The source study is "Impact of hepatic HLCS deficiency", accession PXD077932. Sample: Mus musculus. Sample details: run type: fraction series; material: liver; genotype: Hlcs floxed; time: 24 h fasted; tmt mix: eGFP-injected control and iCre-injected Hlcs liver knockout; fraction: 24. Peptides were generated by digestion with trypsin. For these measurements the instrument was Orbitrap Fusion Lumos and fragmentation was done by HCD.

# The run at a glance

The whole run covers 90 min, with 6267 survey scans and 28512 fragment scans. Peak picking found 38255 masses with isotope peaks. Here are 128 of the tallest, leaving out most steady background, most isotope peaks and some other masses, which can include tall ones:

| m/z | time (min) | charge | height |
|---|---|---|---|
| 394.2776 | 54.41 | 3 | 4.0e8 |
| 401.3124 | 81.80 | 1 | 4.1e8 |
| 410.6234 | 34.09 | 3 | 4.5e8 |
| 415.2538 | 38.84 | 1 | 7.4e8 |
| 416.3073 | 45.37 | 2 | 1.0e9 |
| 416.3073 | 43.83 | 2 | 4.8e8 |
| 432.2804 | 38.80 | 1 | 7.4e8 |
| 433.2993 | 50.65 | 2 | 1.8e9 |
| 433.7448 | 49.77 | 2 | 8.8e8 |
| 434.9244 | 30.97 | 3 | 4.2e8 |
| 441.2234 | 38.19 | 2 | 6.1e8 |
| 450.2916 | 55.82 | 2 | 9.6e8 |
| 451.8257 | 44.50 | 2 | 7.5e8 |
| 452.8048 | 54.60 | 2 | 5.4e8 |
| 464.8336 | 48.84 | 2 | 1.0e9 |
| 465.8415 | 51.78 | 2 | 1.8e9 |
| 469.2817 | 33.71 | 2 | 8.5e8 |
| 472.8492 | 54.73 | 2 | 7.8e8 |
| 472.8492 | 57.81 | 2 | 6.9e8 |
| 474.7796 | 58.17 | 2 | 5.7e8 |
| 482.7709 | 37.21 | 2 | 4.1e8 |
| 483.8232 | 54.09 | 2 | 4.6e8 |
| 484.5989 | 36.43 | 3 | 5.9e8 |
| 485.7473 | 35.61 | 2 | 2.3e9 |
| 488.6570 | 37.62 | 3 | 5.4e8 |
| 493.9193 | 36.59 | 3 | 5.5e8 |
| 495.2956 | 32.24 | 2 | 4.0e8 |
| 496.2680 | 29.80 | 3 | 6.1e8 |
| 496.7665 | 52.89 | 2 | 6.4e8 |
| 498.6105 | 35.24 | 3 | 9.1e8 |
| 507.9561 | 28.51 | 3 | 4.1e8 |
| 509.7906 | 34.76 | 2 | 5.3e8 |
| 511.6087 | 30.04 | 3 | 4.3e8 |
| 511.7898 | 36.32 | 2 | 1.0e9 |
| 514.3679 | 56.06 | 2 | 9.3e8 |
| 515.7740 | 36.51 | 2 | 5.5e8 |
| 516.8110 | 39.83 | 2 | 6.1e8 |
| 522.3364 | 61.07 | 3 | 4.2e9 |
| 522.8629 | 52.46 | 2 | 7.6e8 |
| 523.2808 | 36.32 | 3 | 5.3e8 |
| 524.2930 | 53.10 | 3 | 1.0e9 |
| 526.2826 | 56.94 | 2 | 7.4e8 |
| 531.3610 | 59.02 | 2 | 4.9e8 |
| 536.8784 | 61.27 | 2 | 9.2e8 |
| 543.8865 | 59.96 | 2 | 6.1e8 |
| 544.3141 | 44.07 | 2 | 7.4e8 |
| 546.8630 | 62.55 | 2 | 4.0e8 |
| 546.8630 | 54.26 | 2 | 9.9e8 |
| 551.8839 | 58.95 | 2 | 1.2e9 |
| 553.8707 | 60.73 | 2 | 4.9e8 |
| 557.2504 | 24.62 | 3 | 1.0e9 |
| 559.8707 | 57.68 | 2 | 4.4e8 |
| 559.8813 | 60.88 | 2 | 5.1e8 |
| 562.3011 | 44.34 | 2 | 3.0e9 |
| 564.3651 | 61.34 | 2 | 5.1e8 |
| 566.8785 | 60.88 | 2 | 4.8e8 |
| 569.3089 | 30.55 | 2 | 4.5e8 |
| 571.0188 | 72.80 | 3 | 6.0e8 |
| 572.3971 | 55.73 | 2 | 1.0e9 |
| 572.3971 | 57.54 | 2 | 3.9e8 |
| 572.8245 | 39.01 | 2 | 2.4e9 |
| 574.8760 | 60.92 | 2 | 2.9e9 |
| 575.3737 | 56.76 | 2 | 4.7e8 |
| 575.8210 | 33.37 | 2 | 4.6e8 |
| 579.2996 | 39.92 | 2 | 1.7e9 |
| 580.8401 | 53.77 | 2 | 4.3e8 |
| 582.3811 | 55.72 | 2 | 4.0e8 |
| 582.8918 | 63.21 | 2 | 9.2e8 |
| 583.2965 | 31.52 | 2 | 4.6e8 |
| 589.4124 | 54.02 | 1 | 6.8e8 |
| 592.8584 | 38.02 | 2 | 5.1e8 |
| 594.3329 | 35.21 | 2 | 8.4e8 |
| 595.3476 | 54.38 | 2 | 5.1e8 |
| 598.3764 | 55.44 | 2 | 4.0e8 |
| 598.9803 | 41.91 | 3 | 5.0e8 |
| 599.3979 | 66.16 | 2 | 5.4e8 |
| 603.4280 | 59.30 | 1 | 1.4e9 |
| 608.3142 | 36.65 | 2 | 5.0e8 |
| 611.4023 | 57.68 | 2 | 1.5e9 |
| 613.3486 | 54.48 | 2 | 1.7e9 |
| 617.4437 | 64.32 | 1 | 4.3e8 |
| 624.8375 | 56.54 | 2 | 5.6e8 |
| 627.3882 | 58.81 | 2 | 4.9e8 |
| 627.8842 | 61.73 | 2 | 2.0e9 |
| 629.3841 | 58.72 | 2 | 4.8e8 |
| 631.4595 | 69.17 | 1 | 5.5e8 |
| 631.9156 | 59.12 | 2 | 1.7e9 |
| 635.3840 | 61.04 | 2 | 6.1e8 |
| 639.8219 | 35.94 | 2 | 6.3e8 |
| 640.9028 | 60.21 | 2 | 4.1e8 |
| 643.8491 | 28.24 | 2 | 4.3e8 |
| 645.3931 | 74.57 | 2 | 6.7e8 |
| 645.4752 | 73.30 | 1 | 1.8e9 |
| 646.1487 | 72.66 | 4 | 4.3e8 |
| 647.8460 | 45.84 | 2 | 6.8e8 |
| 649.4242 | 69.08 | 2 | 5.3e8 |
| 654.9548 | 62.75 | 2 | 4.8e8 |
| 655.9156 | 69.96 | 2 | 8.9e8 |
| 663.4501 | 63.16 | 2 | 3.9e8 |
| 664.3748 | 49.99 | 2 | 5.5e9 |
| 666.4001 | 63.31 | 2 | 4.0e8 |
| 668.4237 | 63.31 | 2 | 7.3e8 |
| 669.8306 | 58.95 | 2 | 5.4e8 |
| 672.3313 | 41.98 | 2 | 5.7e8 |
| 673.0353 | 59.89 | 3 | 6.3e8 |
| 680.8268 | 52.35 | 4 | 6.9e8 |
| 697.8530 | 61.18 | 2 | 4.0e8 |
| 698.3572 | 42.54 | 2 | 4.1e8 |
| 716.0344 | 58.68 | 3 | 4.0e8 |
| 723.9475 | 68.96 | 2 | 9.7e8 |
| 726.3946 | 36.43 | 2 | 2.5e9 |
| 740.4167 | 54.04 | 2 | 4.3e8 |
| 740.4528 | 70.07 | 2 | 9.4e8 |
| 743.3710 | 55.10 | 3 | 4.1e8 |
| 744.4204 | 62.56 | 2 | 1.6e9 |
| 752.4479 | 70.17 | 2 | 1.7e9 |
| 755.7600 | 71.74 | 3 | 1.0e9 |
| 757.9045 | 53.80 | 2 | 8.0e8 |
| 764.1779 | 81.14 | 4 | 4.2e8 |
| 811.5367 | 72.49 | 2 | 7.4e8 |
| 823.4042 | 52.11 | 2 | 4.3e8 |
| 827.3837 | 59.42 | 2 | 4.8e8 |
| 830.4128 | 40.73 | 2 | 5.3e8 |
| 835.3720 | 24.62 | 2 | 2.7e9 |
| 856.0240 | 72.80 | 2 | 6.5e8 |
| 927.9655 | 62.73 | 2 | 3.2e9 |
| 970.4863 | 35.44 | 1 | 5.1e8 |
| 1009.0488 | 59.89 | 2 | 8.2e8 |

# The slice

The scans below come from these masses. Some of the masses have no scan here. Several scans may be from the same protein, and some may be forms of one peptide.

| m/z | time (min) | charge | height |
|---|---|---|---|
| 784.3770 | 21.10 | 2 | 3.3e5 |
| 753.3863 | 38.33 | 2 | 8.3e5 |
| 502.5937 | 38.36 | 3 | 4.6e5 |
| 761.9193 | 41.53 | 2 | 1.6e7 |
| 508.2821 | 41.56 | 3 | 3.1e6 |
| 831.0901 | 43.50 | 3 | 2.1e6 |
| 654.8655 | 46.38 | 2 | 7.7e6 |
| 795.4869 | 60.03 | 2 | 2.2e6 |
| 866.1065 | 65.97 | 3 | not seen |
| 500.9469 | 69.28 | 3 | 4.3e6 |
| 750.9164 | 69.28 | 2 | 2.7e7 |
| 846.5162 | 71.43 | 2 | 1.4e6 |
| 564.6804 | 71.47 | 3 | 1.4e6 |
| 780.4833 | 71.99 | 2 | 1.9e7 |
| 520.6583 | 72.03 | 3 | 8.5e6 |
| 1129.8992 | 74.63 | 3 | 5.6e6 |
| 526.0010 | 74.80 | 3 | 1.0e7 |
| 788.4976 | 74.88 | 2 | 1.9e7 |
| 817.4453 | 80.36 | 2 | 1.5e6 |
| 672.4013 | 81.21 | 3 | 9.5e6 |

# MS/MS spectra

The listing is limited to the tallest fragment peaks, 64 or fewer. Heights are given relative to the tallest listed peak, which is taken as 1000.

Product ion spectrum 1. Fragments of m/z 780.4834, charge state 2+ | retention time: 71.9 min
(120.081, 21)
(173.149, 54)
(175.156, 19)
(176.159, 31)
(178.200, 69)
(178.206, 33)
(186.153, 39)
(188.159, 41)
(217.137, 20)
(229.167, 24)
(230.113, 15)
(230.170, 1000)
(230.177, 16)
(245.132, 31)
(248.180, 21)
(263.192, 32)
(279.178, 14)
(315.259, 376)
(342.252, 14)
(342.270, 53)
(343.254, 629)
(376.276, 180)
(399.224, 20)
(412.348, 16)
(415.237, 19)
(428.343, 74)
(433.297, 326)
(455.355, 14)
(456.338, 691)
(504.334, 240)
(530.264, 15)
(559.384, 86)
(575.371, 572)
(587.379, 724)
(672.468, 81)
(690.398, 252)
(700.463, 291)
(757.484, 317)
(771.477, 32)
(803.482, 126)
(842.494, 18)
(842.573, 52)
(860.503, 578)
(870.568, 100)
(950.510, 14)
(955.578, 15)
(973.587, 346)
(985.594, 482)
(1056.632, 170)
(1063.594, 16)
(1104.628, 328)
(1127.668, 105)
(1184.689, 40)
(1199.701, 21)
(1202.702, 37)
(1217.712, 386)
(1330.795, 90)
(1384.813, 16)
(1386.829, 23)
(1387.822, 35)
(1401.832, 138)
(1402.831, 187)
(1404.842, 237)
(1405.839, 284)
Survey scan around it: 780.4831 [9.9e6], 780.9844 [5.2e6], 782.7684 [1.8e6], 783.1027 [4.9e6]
Annotated peaks:
mz,ion
376.276,y(1)
433.297,y(2)
504.334,y(3)
575.371,y(4)
690.398,y(5)
803.482,y(6)
860.503,y(7)
973.587,y(8)
1104.628,y(9)
1217.712,y(10)
343.254,b(1)
456.338,b(2)
587.379,b(3)
700.463,b(4)
757.484,b(5)
870.568,b(6)
985.594,b(7)
1056.632,b(8)
1127.668,b(9)
1184.689,b(10)
842.494,y(7)-H2O
955.578,y(8)-H2O
1199.701,y(10)-H2O
315.259,a(1)
428.343,a(2)
559.384,a(3)
672.468,a(4)
842.573,a(6)
771.477,precursor-H2O(2+)
217.137,int(LM-CO)
245.132,int(LM)
399.224,int(LGLD)
415.237,int(LMLG)
230.170,whole tag
Peptide call: (+229.16)-ILMLGLDAAGK(+229.16)
Estimated confidence: 99%
Protein: ADP-ribosylation factor 6 (Arf6, P62331)

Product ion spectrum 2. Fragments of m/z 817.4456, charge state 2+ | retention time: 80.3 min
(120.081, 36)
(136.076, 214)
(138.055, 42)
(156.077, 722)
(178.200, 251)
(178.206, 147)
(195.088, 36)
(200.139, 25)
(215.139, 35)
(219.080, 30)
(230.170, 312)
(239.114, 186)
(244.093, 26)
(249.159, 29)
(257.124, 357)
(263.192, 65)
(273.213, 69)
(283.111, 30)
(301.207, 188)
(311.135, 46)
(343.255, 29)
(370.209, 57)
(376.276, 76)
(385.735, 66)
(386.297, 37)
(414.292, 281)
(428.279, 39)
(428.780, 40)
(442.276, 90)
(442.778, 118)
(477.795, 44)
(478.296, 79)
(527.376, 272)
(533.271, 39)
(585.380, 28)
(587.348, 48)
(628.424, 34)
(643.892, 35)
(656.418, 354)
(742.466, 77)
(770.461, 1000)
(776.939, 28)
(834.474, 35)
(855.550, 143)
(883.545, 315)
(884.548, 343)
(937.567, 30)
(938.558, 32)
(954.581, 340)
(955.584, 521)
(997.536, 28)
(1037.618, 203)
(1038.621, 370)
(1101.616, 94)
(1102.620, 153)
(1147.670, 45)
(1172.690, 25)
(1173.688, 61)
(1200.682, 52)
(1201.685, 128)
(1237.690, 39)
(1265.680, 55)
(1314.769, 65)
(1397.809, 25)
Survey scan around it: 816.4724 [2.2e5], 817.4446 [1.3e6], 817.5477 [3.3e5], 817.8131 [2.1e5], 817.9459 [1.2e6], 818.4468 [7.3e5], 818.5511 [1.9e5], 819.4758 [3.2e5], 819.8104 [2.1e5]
Annotated peaks:
mz,ion
156.077,y(1)
257.124,y(2)
370.209,y(3)
533.271,y(4)
301.207,b(1)
414.292,b(2)
527.376,b(3)
656.418,b(4)
770.461,b(5)
883.545,b(6)
954.581,b(7)
1101.616,b(8)
239.114,y(2)-H2O
1037.618,b(8)-CH4SO
1200.682,b(9)-CH4SO
273.213,a(1)
386.297,a(2)
628.424,a(4)
742.466,a(5)
855.550,a(6)
215.139,int(LT)
219.080,int(AM(+15.99))
244.093,int(EN)
136.076,imm(Y)
230.170,whole tag
884.548,b(6) isotope
Peptide call: (+229.16)-ALLENIAM(+15.99)YLTH
Estimated confidence: 99%
Protein: Cysteine--tRNA ligase, cytoplasmic (Cars1, Q9ER72)

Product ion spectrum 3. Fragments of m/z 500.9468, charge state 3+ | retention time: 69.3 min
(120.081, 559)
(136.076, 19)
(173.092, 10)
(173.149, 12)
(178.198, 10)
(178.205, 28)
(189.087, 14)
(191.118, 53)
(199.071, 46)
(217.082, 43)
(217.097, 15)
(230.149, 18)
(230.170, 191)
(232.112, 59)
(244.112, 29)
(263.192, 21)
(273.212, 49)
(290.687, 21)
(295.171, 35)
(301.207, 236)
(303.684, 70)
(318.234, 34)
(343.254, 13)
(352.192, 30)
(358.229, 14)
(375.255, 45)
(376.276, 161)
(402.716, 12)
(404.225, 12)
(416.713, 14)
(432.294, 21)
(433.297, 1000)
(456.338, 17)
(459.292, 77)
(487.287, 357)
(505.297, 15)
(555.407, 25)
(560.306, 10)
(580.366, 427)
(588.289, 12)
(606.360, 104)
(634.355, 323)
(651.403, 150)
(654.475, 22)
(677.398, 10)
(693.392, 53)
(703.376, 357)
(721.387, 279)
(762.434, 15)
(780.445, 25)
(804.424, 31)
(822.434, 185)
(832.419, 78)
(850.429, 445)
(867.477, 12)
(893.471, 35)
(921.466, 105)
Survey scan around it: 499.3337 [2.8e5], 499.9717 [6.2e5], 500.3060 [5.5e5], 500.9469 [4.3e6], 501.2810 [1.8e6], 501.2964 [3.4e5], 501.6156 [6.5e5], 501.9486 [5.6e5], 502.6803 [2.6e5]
Annotated peaks:
mz,ion
376.276,y(1)
433.297,y(2)
580.366,y(3)
290.687,y(3)(2+)
651.403,y(4)
780.445,y(5)
867.477,y(6)
301.207,b(1)
487.287,b(2)
634.355,b(3)
721.387,b(4)
850.429,b(5)
921.466,b(6)
762.434,y(5)-H2O
703.376,b(4)-H2O
832.419,b(5)-H2O
273.212,a(1)
459.292,a(2)
606.360,a(3)
693.392,a(4)
822.434,a(5)
893.471,a(6)
189.087,int(SE-CO)
199.071,int(SE-H2O)
217.082,int(SE)
120.081,imm(F)
230.170,whole tag
Peptide call: (+229.16)-AWFSEAFGK(+229.16)
Estimated confidence: 99%
Protein: Apolipoprotein C-I (Apoc1, P34928)

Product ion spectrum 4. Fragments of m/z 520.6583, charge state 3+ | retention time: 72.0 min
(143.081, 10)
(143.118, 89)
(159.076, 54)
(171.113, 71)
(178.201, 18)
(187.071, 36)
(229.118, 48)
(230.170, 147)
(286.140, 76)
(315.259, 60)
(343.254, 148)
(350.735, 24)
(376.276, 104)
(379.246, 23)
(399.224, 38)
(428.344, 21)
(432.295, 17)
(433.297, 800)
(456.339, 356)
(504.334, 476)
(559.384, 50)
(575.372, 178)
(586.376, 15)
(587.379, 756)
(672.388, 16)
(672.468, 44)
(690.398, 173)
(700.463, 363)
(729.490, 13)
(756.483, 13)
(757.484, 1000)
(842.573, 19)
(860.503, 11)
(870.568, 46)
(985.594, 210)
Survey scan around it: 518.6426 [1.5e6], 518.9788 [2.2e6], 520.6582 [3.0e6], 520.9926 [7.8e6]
Same neutral mass as scan 1, in a different charge state and at about the same time. Recurring here: that scan's b(6), b(7), y(1), y(2), y(3), y(4), y(5) and y(7).
Annotated peaks:
mz,ion
376.276,y(1)
433.297,y(2)
504.334,y(3)
575.372,y(4)
690.398,y(5)
860.503,y(7)
343.254,b(1)
456.339,b(2)
587.379,b(3)
700.463,b(4)
757.484,b(5)
870.568,b(6)
985.594,b(7)
672.388,y(5)-H2O
315.259,a(1)
428.344,a(2)
559.384,a(3)
672.468,a(4)
729.490,a(5)
842.573,a(6)
143.081,int(AA)
143.118,int(LG-CO)
159.076,int(DA-CO)
171.113,int(LG)
187.071,int(DA)
229.118,int(LD)
286.140,int(GLD)
399.224,int(LGLD)
230.170,whole tag
Peptide call: (+229.16)-ILMLGLDAAGK(+229.16)
Estimated confidence: 99%
Protein: ADP-ribosylation factor 6 (Arf6, P62331)

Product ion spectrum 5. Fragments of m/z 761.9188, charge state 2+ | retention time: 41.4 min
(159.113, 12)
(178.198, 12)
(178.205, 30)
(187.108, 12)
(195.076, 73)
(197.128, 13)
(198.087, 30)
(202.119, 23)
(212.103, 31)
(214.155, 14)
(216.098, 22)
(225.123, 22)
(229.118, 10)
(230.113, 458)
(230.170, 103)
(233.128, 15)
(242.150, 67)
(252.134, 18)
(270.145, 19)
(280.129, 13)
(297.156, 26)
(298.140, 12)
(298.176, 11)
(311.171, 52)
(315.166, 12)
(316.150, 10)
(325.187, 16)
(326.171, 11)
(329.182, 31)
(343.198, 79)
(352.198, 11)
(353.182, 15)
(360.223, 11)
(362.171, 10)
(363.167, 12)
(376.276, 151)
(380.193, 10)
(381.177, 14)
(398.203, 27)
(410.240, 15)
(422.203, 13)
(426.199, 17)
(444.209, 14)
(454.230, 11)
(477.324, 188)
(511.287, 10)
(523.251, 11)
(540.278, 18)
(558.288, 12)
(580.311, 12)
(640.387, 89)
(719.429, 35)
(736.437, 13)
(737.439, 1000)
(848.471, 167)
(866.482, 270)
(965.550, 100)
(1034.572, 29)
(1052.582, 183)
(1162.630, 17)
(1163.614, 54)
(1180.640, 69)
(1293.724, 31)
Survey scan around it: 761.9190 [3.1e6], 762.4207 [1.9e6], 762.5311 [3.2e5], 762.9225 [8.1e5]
Annotated peaks:
mz,ion
376.276,y(1)
477.324,y(2)
640.387,y(3)
737.439,y(4)
866.482,y(5)
965.550,y(6)
1052.582,y(7)
1180.640,y(8)
1293.724,y(9)
230.113,b(2)
343.198,b(3)
558.288,b(5)
719.429,y(4)-H2O
848.471,y(5)-H2O
1034.572,y(7)-H2O
1162.630,y(8)-H2O
1163.614,y(8)-NH3
212.103,b(2)-H2O
325.187,b(3)-H2O
326.171,b(3)-NH3
454.230,b(4)-NH3
540.278,b(5)-H2O
202.119,a(2)
159.113,int(SV-CO)
187.108,int(SV)
198.087,int(QS-H2O)
214.155,int(QI-CO)
216.098,int(QS)
229.118,int(VE)
242.150,int(QI)
297.156,int(QSV-H2O)
298.140,int(SVE-H2O)
311.171,int(IQS-H2O)
315.166,int(QSV)
316.150,int(SVE)
329.182,int(IQS)
362.171,int(PYT)
444.209,int(QSVE)
230.170,whole tag
Peptide call: TQIQSVEPYTK(+229.16)
Estimated confidence: 99%
Protein: Signal transducer and activator of transcription 3 (Stat3, P42227)

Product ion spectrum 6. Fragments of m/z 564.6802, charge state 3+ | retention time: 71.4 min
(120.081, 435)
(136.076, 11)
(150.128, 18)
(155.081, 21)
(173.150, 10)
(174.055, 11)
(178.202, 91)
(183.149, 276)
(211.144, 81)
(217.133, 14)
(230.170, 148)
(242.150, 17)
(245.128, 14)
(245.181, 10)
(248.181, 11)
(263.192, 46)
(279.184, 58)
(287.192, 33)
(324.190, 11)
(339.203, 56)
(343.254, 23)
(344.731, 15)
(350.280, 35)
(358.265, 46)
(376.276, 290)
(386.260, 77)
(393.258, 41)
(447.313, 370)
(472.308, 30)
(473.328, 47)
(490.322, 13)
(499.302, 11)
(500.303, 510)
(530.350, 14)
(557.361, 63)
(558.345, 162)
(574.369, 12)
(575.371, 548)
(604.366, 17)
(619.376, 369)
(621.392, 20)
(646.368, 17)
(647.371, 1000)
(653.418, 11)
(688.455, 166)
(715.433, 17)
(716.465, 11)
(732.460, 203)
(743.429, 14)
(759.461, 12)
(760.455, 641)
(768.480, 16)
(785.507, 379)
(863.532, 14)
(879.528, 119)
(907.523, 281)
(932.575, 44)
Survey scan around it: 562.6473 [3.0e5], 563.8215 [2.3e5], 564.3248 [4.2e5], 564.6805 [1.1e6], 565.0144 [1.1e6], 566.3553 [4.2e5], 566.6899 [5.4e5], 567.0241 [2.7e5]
Annotated peaks:
mz,ion
376.276,y(1)
447.313,y(2)
575.371,y(3)
688.455,y(4)
344.731,y(4)(2+)
785.507,y(5)
393.258,y(5)(2+)
932.575,y(6)
287.192,b(1)
386.260,b(2)
500.303,b(3)
647.371,b(4)
760.455,b(5)
907.523,b(6)
557.361,y(3)-H2O
558.345,y(3)-NH3
768.480,y(5)-NH3
743.429,b(5)-NH3
358.265,a(2)
472.308,a(3)
619.376,a(4)
732.460,a(5)
879.528,a(6)
183.149,int(PI-CO)
211.144,int(PI)
217.133,int(FP-CO)
242.150,int(IQ)
245.128,int(FP)
339.203,int(PIQ)
120.081,imm(F)
230.170,whole tag
Peptide call: (+229.16)-GVNFLFPIQAK(+229.16)
Estimated confidence: 99%
Protein: Nucleolar RNA helicase 2 (Ddx21, Q9JIK5)

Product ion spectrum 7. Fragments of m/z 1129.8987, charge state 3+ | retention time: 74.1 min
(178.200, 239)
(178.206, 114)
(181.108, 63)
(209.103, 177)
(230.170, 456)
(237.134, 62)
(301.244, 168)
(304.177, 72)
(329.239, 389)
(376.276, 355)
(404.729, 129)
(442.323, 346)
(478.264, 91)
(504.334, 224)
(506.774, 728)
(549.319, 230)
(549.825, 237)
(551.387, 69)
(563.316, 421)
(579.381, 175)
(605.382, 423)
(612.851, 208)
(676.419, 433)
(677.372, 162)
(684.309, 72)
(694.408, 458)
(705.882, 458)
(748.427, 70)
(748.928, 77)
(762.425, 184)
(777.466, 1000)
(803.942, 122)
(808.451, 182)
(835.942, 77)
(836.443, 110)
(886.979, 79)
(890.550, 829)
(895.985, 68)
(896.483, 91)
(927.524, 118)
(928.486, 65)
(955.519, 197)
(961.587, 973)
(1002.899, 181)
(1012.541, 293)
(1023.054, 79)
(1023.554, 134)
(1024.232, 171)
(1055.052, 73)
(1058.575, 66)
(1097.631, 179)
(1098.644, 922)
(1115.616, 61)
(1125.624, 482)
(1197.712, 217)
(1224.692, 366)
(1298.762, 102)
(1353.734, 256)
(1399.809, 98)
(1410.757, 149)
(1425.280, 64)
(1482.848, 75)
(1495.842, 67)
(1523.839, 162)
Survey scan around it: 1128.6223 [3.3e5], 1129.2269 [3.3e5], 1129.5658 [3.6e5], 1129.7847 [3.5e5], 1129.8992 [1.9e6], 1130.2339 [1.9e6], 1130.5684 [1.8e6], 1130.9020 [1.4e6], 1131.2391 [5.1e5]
Annotated peaks: no assignments
Peptide call: no confident match

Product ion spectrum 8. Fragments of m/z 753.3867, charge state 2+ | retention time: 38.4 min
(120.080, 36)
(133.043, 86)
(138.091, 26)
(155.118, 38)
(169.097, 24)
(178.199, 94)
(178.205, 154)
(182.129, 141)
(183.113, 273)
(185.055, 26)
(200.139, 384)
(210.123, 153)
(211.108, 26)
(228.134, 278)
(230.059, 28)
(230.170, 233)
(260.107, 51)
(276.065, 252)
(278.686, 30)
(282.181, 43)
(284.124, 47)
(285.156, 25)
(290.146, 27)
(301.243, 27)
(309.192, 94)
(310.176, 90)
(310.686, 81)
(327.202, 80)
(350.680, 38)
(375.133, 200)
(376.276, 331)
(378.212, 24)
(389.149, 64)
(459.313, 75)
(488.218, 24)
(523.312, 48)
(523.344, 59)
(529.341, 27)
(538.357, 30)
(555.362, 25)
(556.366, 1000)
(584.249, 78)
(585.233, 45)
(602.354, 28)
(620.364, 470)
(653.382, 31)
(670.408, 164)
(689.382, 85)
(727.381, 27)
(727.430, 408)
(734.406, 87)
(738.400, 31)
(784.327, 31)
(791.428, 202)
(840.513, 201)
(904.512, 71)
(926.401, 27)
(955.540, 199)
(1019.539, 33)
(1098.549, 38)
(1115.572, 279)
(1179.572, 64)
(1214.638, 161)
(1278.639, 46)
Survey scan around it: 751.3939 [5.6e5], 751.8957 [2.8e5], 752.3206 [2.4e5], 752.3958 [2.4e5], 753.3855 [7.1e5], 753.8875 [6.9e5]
Annotated peaks:
mz,ion
376.276,y(1)
523.312,y(2)
620.364,y(3)
734.406,y(4)
791.428,y(5)
904.512,y(6)
1019.539,y(7)
1179.572,y(8)
1278.639,y(9)
228.134,b(2)
327.202,b(3)
459.313,y(2)-CH4SO
556.366,y(3)-CH4SO
602.354,y(3)-H2O
670.408,y(4)-CH4SO
727.430,y(5)-CH4SO
840.513,y(6)-CH4SO
955.540,y(7)-CH4SO
1115.572,y(8)-CH4SO
1214.638,y(9)-CH4SO
210.123,b(2)-H2O
211.108,b(2)-NH3
309.192,b(3)-H2O
310.176,b(3)-NH3
584.249,b(5)-H2O
585.233,b(5)-NH3
200.139,a(2)
285.156,int(LGN)
375.133,int(VC(+57.02)D)
389.149,int(C(+57.02)DL)
488.218,int(VC(+57.02)DL)
133.043,imm(C(cam))
230.170,whole tag
Peptide call: QVVC(+57.02)DLGNPM(+15.99)K(+229.16)
Estimated confidence: 99%
Protein: Integrin alpha-V (Itgav, P43406)

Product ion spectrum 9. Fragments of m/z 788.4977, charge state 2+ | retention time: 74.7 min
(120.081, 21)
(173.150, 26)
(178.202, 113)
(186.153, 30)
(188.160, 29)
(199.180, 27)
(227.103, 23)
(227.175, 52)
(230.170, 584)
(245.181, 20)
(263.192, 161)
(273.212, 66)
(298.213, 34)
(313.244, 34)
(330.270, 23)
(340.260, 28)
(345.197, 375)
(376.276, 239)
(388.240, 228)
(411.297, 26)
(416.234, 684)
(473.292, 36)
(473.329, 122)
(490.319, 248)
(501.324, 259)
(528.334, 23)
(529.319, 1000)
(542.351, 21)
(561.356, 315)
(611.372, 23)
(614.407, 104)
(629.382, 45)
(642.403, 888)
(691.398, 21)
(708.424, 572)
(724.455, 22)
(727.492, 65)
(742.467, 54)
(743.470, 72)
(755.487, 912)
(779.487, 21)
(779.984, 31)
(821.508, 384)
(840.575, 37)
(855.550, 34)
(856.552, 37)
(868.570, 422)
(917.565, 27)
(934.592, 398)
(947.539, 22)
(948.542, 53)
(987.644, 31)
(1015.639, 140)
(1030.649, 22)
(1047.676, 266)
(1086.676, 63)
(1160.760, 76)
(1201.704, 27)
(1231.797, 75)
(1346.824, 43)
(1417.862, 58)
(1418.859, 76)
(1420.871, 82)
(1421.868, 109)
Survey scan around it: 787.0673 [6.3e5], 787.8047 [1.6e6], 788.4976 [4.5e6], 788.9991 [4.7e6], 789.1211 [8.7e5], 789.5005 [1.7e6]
Annotated peaks:
mz,ion
376.276,y(1)
490.319,y(2)
561.356,y(3)
708.424,y(4)
821.508,y(5)
934.592,y(6)
1047.676,y(7)
1160.760,y(8)
1231.797,y(9)
345.197,b(1)
416.234,b(2)
529.319,b(3)
642.403,b(4)
755.487,b(5)
868.570,b(6)
1015.639,b(7)
1086.676,b(8)
473.292,y(2)-NH3
691.398,y(4)-NH3
917.565,y(6)-NH3
1030.649,y(7)-NH3
388.240,a(2)
501.324,a(3)
614.407,a(4)
727.492,a(5)
840.575,a(6)
987.644,a(7)
779.487,precursor-H2O(2+)
779.984,precursor-NH3(2+)
199.180,int(II-CO)
227.175,int(II)
298.213,int(AII)
340.260,int(IIL)
411.297,int(AIIL)
120.081,imm(F)
230.170,whole tag
Peptide call: (+229.16)-DAIILIFANK(+229.16)
Estimated confidence: 85%
Alternatives: (+229.16)-DALLLIFANK(+229.16), probability 10%
Protein: ADP-ribosylation factor 6 (Arf6, P62331) (or a close relative)

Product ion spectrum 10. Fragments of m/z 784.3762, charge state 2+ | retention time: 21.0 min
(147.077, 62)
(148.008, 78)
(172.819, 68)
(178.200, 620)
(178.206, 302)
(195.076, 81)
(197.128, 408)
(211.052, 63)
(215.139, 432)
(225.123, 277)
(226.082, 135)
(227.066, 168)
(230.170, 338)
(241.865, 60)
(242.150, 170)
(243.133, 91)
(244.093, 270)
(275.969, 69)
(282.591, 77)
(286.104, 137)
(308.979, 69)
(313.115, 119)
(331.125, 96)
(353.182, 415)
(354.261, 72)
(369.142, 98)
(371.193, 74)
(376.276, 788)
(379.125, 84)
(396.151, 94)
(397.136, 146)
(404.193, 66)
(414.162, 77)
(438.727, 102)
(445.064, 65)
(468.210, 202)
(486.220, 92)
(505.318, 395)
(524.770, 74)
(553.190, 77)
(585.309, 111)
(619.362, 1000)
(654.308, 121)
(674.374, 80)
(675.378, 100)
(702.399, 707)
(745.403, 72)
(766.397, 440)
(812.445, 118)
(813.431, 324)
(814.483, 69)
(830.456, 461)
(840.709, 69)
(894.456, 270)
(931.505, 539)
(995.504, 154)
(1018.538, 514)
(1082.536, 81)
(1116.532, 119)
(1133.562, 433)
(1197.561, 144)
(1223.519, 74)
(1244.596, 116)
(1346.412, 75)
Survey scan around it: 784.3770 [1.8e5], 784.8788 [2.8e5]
Annotated peaks:
mz,ion
376.276,y(1)
505.318,y(2)
619.362,y(3)
766.397,y(4)
894.456,y(5)
995.504,y(6)
1082.536,y(7)
1197.561,y(8)
243.133,b(2)
371.193,b(3)
486.220,b(4)
702.399,y(4)-CH4SO
830.456,y(5)-CH4SO
438.727,y(5)-H2O(2+)
931.505,y(6)-CH4SO
1018.538,y(7)-CH4SO
1133.562,y(8)-CH4SO
654.308,y(9)-H2O(2+)
225.123,b(2)-H2O
353.182,b(3)-H2O
468.210,b(4)-H2O
215.139,a(2)
313.115,int(QDS-H2O)
331.125,int(QDS)
230.170,whole tag
Peptide call: ELQDSTQM(+15.99)NEK(+229.16)
Estimated confidence: 99%
Protein: Cullin-2 (Cul2, Q9D4H8)

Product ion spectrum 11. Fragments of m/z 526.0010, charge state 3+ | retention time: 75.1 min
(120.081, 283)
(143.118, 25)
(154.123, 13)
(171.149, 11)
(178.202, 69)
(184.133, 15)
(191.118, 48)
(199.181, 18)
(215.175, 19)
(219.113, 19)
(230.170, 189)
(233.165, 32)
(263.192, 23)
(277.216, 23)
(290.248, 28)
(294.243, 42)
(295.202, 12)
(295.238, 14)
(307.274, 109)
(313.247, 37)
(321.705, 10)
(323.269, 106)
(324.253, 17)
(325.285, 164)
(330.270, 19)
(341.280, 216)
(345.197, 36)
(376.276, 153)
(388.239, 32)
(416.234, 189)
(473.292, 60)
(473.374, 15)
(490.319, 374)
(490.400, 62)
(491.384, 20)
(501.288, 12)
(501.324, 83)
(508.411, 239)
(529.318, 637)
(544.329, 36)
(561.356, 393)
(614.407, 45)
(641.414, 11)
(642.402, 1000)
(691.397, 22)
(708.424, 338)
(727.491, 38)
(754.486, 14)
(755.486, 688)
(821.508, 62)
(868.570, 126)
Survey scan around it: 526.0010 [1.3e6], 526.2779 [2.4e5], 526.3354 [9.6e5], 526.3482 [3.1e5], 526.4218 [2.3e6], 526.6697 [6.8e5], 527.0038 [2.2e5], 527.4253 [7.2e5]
Same neutral mass as scan 9, in a different charge state and at about the same time. Shared peaks include scan 9's b(4), b(5), b(6), y(1), y(2), y(3), y(4) and y(5).
Annotated peaks:
mz,ion
376.276,y(1)
490.319,y(2)
561.356,y(3)
708.424,y(4)
821.508,y(5)
345.197,b(1)
416.234,b(2)
529.318,b(3)
642.402,b(4)
755.486,b(5)
868.570,b(6)
473.292,y(2)-NH3
544.329,y(3)-NH3
691.397,y(4)-NH3
388.239,a(2)
501.324,a(3)
614.407,a(4)
727.491,a(5)
191.118,int(FA-CO)
219.113,int(FA)
120.081,imm(F)
230.170,whole tag
Peptide call: (+229.16)-DAIILIFANK(+229.16)
Estimated confidence: 85%
Alternatives: (+229.16)-DALLLIFANK(+229.16), probability 10%
Protein: ADP-ribosylation factor 6 (Arf6, P62331) (or a close relative)

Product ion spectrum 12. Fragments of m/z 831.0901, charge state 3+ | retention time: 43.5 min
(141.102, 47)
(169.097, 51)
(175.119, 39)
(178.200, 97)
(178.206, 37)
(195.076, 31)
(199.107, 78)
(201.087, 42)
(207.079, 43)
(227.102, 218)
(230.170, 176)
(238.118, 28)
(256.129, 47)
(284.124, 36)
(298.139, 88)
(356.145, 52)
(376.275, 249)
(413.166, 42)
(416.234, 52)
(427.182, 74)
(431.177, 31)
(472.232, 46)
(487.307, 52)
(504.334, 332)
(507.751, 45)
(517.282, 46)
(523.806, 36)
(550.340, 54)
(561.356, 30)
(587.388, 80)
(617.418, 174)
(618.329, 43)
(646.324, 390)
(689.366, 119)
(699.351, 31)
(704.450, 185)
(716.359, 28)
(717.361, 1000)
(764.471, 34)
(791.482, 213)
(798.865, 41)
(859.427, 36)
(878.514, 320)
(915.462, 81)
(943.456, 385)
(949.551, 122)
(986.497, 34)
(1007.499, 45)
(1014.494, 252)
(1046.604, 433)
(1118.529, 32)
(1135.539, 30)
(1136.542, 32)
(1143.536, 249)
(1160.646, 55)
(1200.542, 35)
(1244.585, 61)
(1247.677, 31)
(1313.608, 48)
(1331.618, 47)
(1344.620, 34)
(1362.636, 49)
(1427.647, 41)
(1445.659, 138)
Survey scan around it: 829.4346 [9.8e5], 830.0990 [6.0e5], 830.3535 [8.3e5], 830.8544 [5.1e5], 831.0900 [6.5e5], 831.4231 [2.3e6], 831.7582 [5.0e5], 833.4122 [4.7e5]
Annotated peaks:
mz,ion
376.275,y(1)
504.334,y(2)
617.418,y(3)
704.450,y(4)
791.482,y(5)
878.514,y(6)
949.551,y(7)
1046.604,y(8)
523.806,y(8)(2+)
1160.646,y(9)
1247.677,y(10)
416.234,b(2)
517.282,b(3)
646.324,b(4)
717.361,b(5)
943.456,b(7)
1014.494,b(8)
1143.536,b(9)
1244.585,b(10)
1331.618,b(11)
1445.659,b(12)
487.307,y(2)-NH3
699.351,b(5)-H2O
1313.608,b(11)-H2O
1427.647,b(12)-H2O
618.329,a(4)
689.366,a(5)
915.462,a(7)
986.497,a(8)
141.102,int(AP-CO)
169.097,int(AP)
199.107,int(PE-CO)
201.087,int(EA)
227.102,int(PE)
238.118,int(PAS-H2O)
256.129,int(PAS)
298.139,int(EAP)
427.182,int(EAPE)
431.177,int(ETEA)
230.170,whole tag
Peptide call: (+229.16)-GETEAPEAETSNPASSSLQK(+229.16)
Estimated confidence: 99%
Protein: Rab-interacting lysosomal protein (Rilp, Q5ND29)

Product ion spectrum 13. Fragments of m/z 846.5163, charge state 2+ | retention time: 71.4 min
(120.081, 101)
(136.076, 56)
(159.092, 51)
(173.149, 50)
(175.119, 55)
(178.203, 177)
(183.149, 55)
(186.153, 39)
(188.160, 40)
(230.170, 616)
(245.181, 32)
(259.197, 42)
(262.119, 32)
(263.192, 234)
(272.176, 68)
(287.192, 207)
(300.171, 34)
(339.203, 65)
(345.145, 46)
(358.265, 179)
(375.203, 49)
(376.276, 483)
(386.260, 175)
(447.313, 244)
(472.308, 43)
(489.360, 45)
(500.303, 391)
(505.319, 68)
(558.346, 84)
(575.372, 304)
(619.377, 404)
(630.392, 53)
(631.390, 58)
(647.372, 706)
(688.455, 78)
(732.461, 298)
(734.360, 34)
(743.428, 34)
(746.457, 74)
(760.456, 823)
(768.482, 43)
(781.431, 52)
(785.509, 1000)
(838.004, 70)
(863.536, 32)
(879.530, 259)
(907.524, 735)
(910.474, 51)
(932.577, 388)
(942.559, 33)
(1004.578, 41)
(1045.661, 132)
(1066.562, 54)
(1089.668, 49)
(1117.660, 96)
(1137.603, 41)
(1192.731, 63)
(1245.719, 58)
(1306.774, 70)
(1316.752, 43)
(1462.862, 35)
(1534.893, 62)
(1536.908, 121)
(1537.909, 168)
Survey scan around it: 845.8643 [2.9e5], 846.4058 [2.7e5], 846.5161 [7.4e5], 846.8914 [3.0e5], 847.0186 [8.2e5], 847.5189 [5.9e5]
The same neutral mass as scan 6, at another charge and at about the same time. Recurring here: that scan's b(5), b(6), y(1), y(2), y(3), y(4), y(5) and y(6).
Annotated peaks:
mz,ion
376.276,y(1)
447.313,y(2)
575.372,y(3)
688.455,y(4)
785.509,y(5)
932.577,y(6)
1045.661,y(7)
1192.731,y(8)
1306.774,y(9)
287.192,b(1)
386.260,b(2)
500.303,b(3)
647.372,b(4)
760.456,b(5)
907.524,b(6)
1004.578,b(7)
1117.660,b(8)
1245.719,b(9)
1316.752,b(10)
558.346,y(3)-NH3
768.482,y(5)-NH3
743.428,b(5)-NH3
259.197,a(1)
358.265,a(2)
472.308,a(3)
619.377,a(4)
732.461,a(5)
879.530,a(6)
1089.668,a(8)
838.004,precursor-NH3(2+)
262.119,int(NF)
339.203,int(PIQ)
375.203,int(NFL)
120.081,imm(F)
230.170,whole tag
Peptide call: (+229.16)-GVNFLFPIQAK(+229.16)
Estimated confidence: 99%
Protein: Nucleolar RNA helicase 2 (Ddx21, Q9JIK5)

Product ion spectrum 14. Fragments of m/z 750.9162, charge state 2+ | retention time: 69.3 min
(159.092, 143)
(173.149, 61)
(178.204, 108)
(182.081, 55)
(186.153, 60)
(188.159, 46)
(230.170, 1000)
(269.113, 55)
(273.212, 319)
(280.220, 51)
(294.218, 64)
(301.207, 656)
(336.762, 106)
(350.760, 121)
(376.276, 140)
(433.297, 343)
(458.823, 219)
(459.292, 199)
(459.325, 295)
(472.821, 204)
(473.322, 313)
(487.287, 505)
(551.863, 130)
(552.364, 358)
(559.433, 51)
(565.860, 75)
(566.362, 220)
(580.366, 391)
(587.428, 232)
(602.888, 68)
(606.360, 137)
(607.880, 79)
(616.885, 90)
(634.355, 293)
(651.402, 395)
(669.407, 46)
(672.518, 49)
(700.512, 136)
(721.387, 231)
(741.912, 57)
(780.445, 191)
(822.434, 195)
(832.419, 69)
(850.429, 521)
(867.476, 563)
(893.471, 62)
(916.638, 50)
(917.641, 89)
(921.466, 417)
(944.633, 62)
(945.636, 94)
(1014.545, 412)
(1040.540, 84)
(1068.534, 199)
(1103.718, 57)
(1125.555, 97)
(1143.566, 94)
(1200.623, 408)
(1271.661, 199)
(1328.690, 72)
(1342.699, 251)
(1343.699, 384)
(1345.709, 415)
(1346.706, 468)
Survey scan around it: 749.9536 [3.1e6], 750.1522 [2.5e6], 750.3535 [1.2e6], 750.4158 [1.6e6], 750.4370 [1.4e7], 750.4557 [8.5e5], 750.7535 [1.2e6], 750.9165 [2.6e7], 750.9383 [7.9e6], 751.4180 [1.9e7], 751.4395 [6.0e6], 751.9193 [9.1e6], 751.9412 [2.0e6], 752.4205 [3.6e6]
The same neutral mass as scan 3, at another charge and at about the same time. The peaks in common include scan 3's b(5), b(6), y(1), y(2), y(3), y(4), y(5) and y(6).
Annotated peaks:
mz,ion
376.276,y(1)
433.297,y(2)
580.366,y(3)
651.402,y(4)
780.445,y(5)
867.476,y(6)
1014.545,y(7)
1200.623,y(8)
301.207,b(1)
487.287,b(2)
634.355,b(3)
721.387,b(4)
850.429,b(5)
921.466,b(6)
1068.534,b(7)
1125.555,b(8)
832.419,b(5)-H2O
273.212,a(1)
459.292,a(2)
606.360,a(3)
822.434,a(5)
893.471,a(6)
1040.540,a(7)
741.912,precursor-H2O(2+)
159.092,imm(W)
230.170,whole tag
Peptide call: (+229.16)-AWFSEAFGK(+229.16)
Estimated confidence: 99%
Protein: Apolipoprotein C-I (Apoc1, P34928)

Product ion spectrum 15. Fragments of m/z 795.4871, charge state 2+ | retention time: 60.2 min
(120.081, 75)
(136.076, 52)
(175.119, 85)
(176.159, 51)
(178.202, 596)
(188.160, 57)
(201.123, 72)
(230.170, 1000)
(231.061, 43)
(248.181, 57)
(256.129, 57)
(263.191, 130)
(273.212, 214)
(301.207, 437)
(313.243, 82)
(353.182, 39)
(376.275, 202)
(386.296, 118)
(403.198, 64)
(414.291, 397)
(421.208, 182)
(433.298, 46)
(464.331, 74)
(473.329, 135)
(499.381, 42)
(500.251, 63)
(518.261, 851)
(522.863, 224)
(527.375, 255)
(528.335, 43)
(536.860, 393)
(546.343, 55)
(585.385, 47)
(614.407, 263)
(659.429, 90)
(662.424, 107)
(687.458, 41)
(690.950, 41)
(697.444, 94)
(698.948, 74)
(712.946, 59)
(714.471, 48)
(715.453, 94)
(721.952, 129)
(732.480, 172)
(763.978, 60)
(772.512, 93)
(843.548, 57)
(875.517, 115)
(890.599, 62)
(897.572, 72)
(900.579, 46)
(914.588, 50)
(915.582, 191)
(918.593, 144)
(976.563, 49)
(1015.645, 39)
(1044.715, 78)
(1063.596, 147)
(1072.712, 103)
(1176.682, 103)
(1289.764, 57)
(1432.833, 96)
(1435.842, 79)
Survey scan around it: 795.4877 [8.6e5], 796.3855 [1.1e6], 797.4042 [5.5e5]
Annotated peaks:
mz,ion
421.208,y(4)
518.261,y(5)
875.517,y(6)
976.563,y(7)
1063.596,y(8)
1176.682,y(9)
1289.764,y(10)
301.207,b(1)
414.291,b(2)
527.375,b(3)
614.407,b(4)
715.453,b(5)
1072.712,b(6)
536.860,b(6)(2+)
585.385,b(7)(2+)
662.424,b(9)(2+)
712.946,b(10)(2+)
403.198,y(4)-H2O
500.251,y(5)-H2O
697.444,b(5)-H2O
273.212,a(1)
386.296,a(2)
499.381,a(3)
687.458,a(5)
1044.715,a(6)
201.123,int(LS)
256.129,int(PGT)
353.182,int(PPGT)
528.335,int(STK(+229.16)-H2O)
546.343,int(STK(+229.16))
659.429,int(LSTK(+229.16))
120.081,imm(F)
230.170,whole tag
Peptide call: (+229.16)-AILSTK(+229.16)PPGTF
Estimated confidence: 99%
Protein: Signal transducer and activator of transcription 3 (Stat3, P42227)

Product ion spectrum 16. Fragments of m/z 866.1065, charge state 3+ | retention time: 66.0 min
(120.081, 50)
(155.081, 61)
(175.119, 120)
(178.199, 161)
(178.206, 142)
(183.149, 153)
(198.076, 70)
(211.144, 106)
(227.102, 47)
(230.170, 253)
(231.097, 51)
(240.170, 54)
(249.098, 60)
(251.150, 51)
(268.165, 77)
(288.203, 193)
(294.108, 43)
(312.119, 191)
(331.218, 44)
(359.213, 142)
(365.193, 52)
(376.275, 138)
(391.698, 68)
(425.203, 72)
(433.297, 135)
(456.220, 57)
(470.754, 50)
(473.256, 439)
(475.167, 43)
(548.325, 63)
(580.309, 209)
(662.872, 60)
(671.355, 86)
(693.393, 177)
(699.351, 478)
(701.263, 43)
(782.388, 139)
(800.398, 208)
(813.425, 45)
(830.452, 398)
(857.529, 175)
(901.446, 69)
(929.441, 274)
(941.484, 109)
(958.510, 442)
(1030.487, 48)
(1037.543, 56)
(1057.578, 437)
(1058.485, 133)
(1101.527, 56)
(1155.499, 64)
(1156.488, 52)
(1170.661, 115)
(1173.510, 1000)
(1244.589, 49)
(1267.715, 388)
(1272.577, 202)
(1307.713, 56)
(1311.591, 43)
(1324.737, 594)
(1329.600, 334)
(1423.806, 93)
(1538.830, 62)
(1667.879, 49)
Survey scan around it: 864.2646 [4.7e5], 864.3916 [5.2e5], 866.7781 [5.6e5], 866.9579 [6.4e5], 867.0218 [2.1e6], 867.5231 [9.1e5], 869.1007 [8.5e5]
Annotated peaks:
mz,ion
175.119,y(1)
288.203,y(2)
580.309,y(4)
693.393,y(5)
830.452,y(6)
958.510,y(7)
1057.578,y(8)
1170.661,y(9)
1267.715,y(10)
1324.737,y(11)
662.872,y(11)(2+)
1423.806,y(12)
1538.830,y(13)
1667.879,y(14)
359.213,b(1)
473.256,b(2)
699.351,b(4)
800.398,b(5)
929.441,b(6)
1058.485,b(7)
1173.510,b(8)
1272.577,b(9)
1329.600,b(10)
813.425,y(6)-NH3
941.484,y(7)-NH3
470.754,y(7)-H2O(2+)
1307.713,y(11)-NH3
782.388,b(5)-H2O
1155.499,b(8)-H2O
1156.488,b(8)-NH3
1311.591,b(10)-H2O
331.218,a(1)
671.355,a(4)
901.446,a(6)
1030.487,a(7)
1244.589,a(9)
155.081,int(GP)
183.149,int(PI-CO)
211.144,int(PI)
227.102,int(PE)
231.097,int(ET)
251.150,int(HI)
268.165,int(GPI)
365.193,int(VQH)
475.167,int(TEED)
701.263,int(PETEED)
230.170,whole tag
Peptide call: (+229.16)-ENPETEEDVGPIVQHIYELR
Estimated confidence: 99%
Protein: Integrin alpha-V (Itgav, P43406)

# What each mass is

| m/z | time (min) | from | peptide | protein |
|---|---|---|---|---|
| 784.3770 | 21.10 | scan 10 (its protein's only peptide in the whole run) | ELQDSTQM(+15.99)NEK(+229.16) | Cul2 (rests on one peptide) |
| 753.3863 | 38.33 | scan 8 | QVVC(+57.02)DLGNPM(+15.99)K(+229.16) | Itgav |
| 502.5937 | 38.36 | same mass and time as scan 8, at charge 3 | QVVC(+57.02)DLGNPM(+15.99)K(+229.16) | Itgav |
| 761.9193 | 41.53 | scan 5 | TQIQSVEPYTK(+229.16) | Stat3 |
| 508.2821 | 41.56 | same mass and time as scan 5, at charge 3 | TQIQSVEPYTK(+229.16) | Stat3 |
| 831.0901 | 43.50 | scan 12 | (+229.16)-GETEAPEAETSNPASSSLQK(+229.16) | Rilp |
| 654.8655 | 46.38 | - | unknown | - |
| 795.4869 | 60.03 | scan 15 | (+229.16)-AILSTK(+229.16)PPGTF | Stat3 |
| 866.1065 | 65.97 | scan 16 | (+229.16)-ENPETEEDVGPIVQHIYELR | Itgav |
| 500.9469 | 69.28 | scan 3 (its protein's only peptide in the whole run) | (+229.16)-AWFSEAFGK(+229.16) | Apoc1 (rests on one peptide) |
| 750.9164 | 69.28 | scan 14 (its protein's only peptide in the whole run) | (+229.16)-AWFSEAFGK(+229.16) | Apoc1 (rests on one peptide) |
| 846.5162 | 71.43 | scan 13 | (+229.16)-GVNFLFPIQAK(+229.16) | Ddx21 |
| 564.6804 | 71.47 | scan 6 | (+229.16)-GVNFLFPIQAK(+229.16) | Ddx21 |
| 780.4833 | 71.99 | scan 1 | (+229.16)-ILMLGLDAAGK(+229.16) | Arf6 |
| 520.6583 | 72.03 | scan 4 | (+229.16)-ILMLGLDAAGK(+229.16) | Arf6 |
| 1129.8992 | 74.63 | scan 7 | unknown | - |
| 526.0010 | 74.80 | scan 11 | (+229.16)-DAIILIFANK(+229.16) | Arf6 (or a close relative) |
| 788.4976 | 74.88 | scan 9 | (+229.16)-DAIILIFANK(+229.16) | Arf6 (or a close relative) |
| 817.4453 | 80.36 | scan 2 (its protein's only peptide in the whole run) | (+229.16)-ALLENIAM(+15.99)YLTH | Cars1 (rests on one peptide) |
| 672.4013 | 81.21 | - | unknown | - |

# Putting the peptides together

- Scans 1, 4, 9 and 11: 2 peptides of ADP-ribosylation factor 6 (Arf6, P62331). These scans cover residues 16-26 and 114-123 of its 175 residues. 1 of the peptides could also come from a close relative.
- Scans 5 and 15: 2 peptides of Signal transducer and activator of transcription 3 (Stat3, P42227). These scans cover residues 596-606 and 632-642 of its 770 residues.
- Scans 8 and 16: 2 peptides of Integrin alpha-V (Itgav, P43406). These scans cover residues 708-718 and 794-813 of its 1044 residues.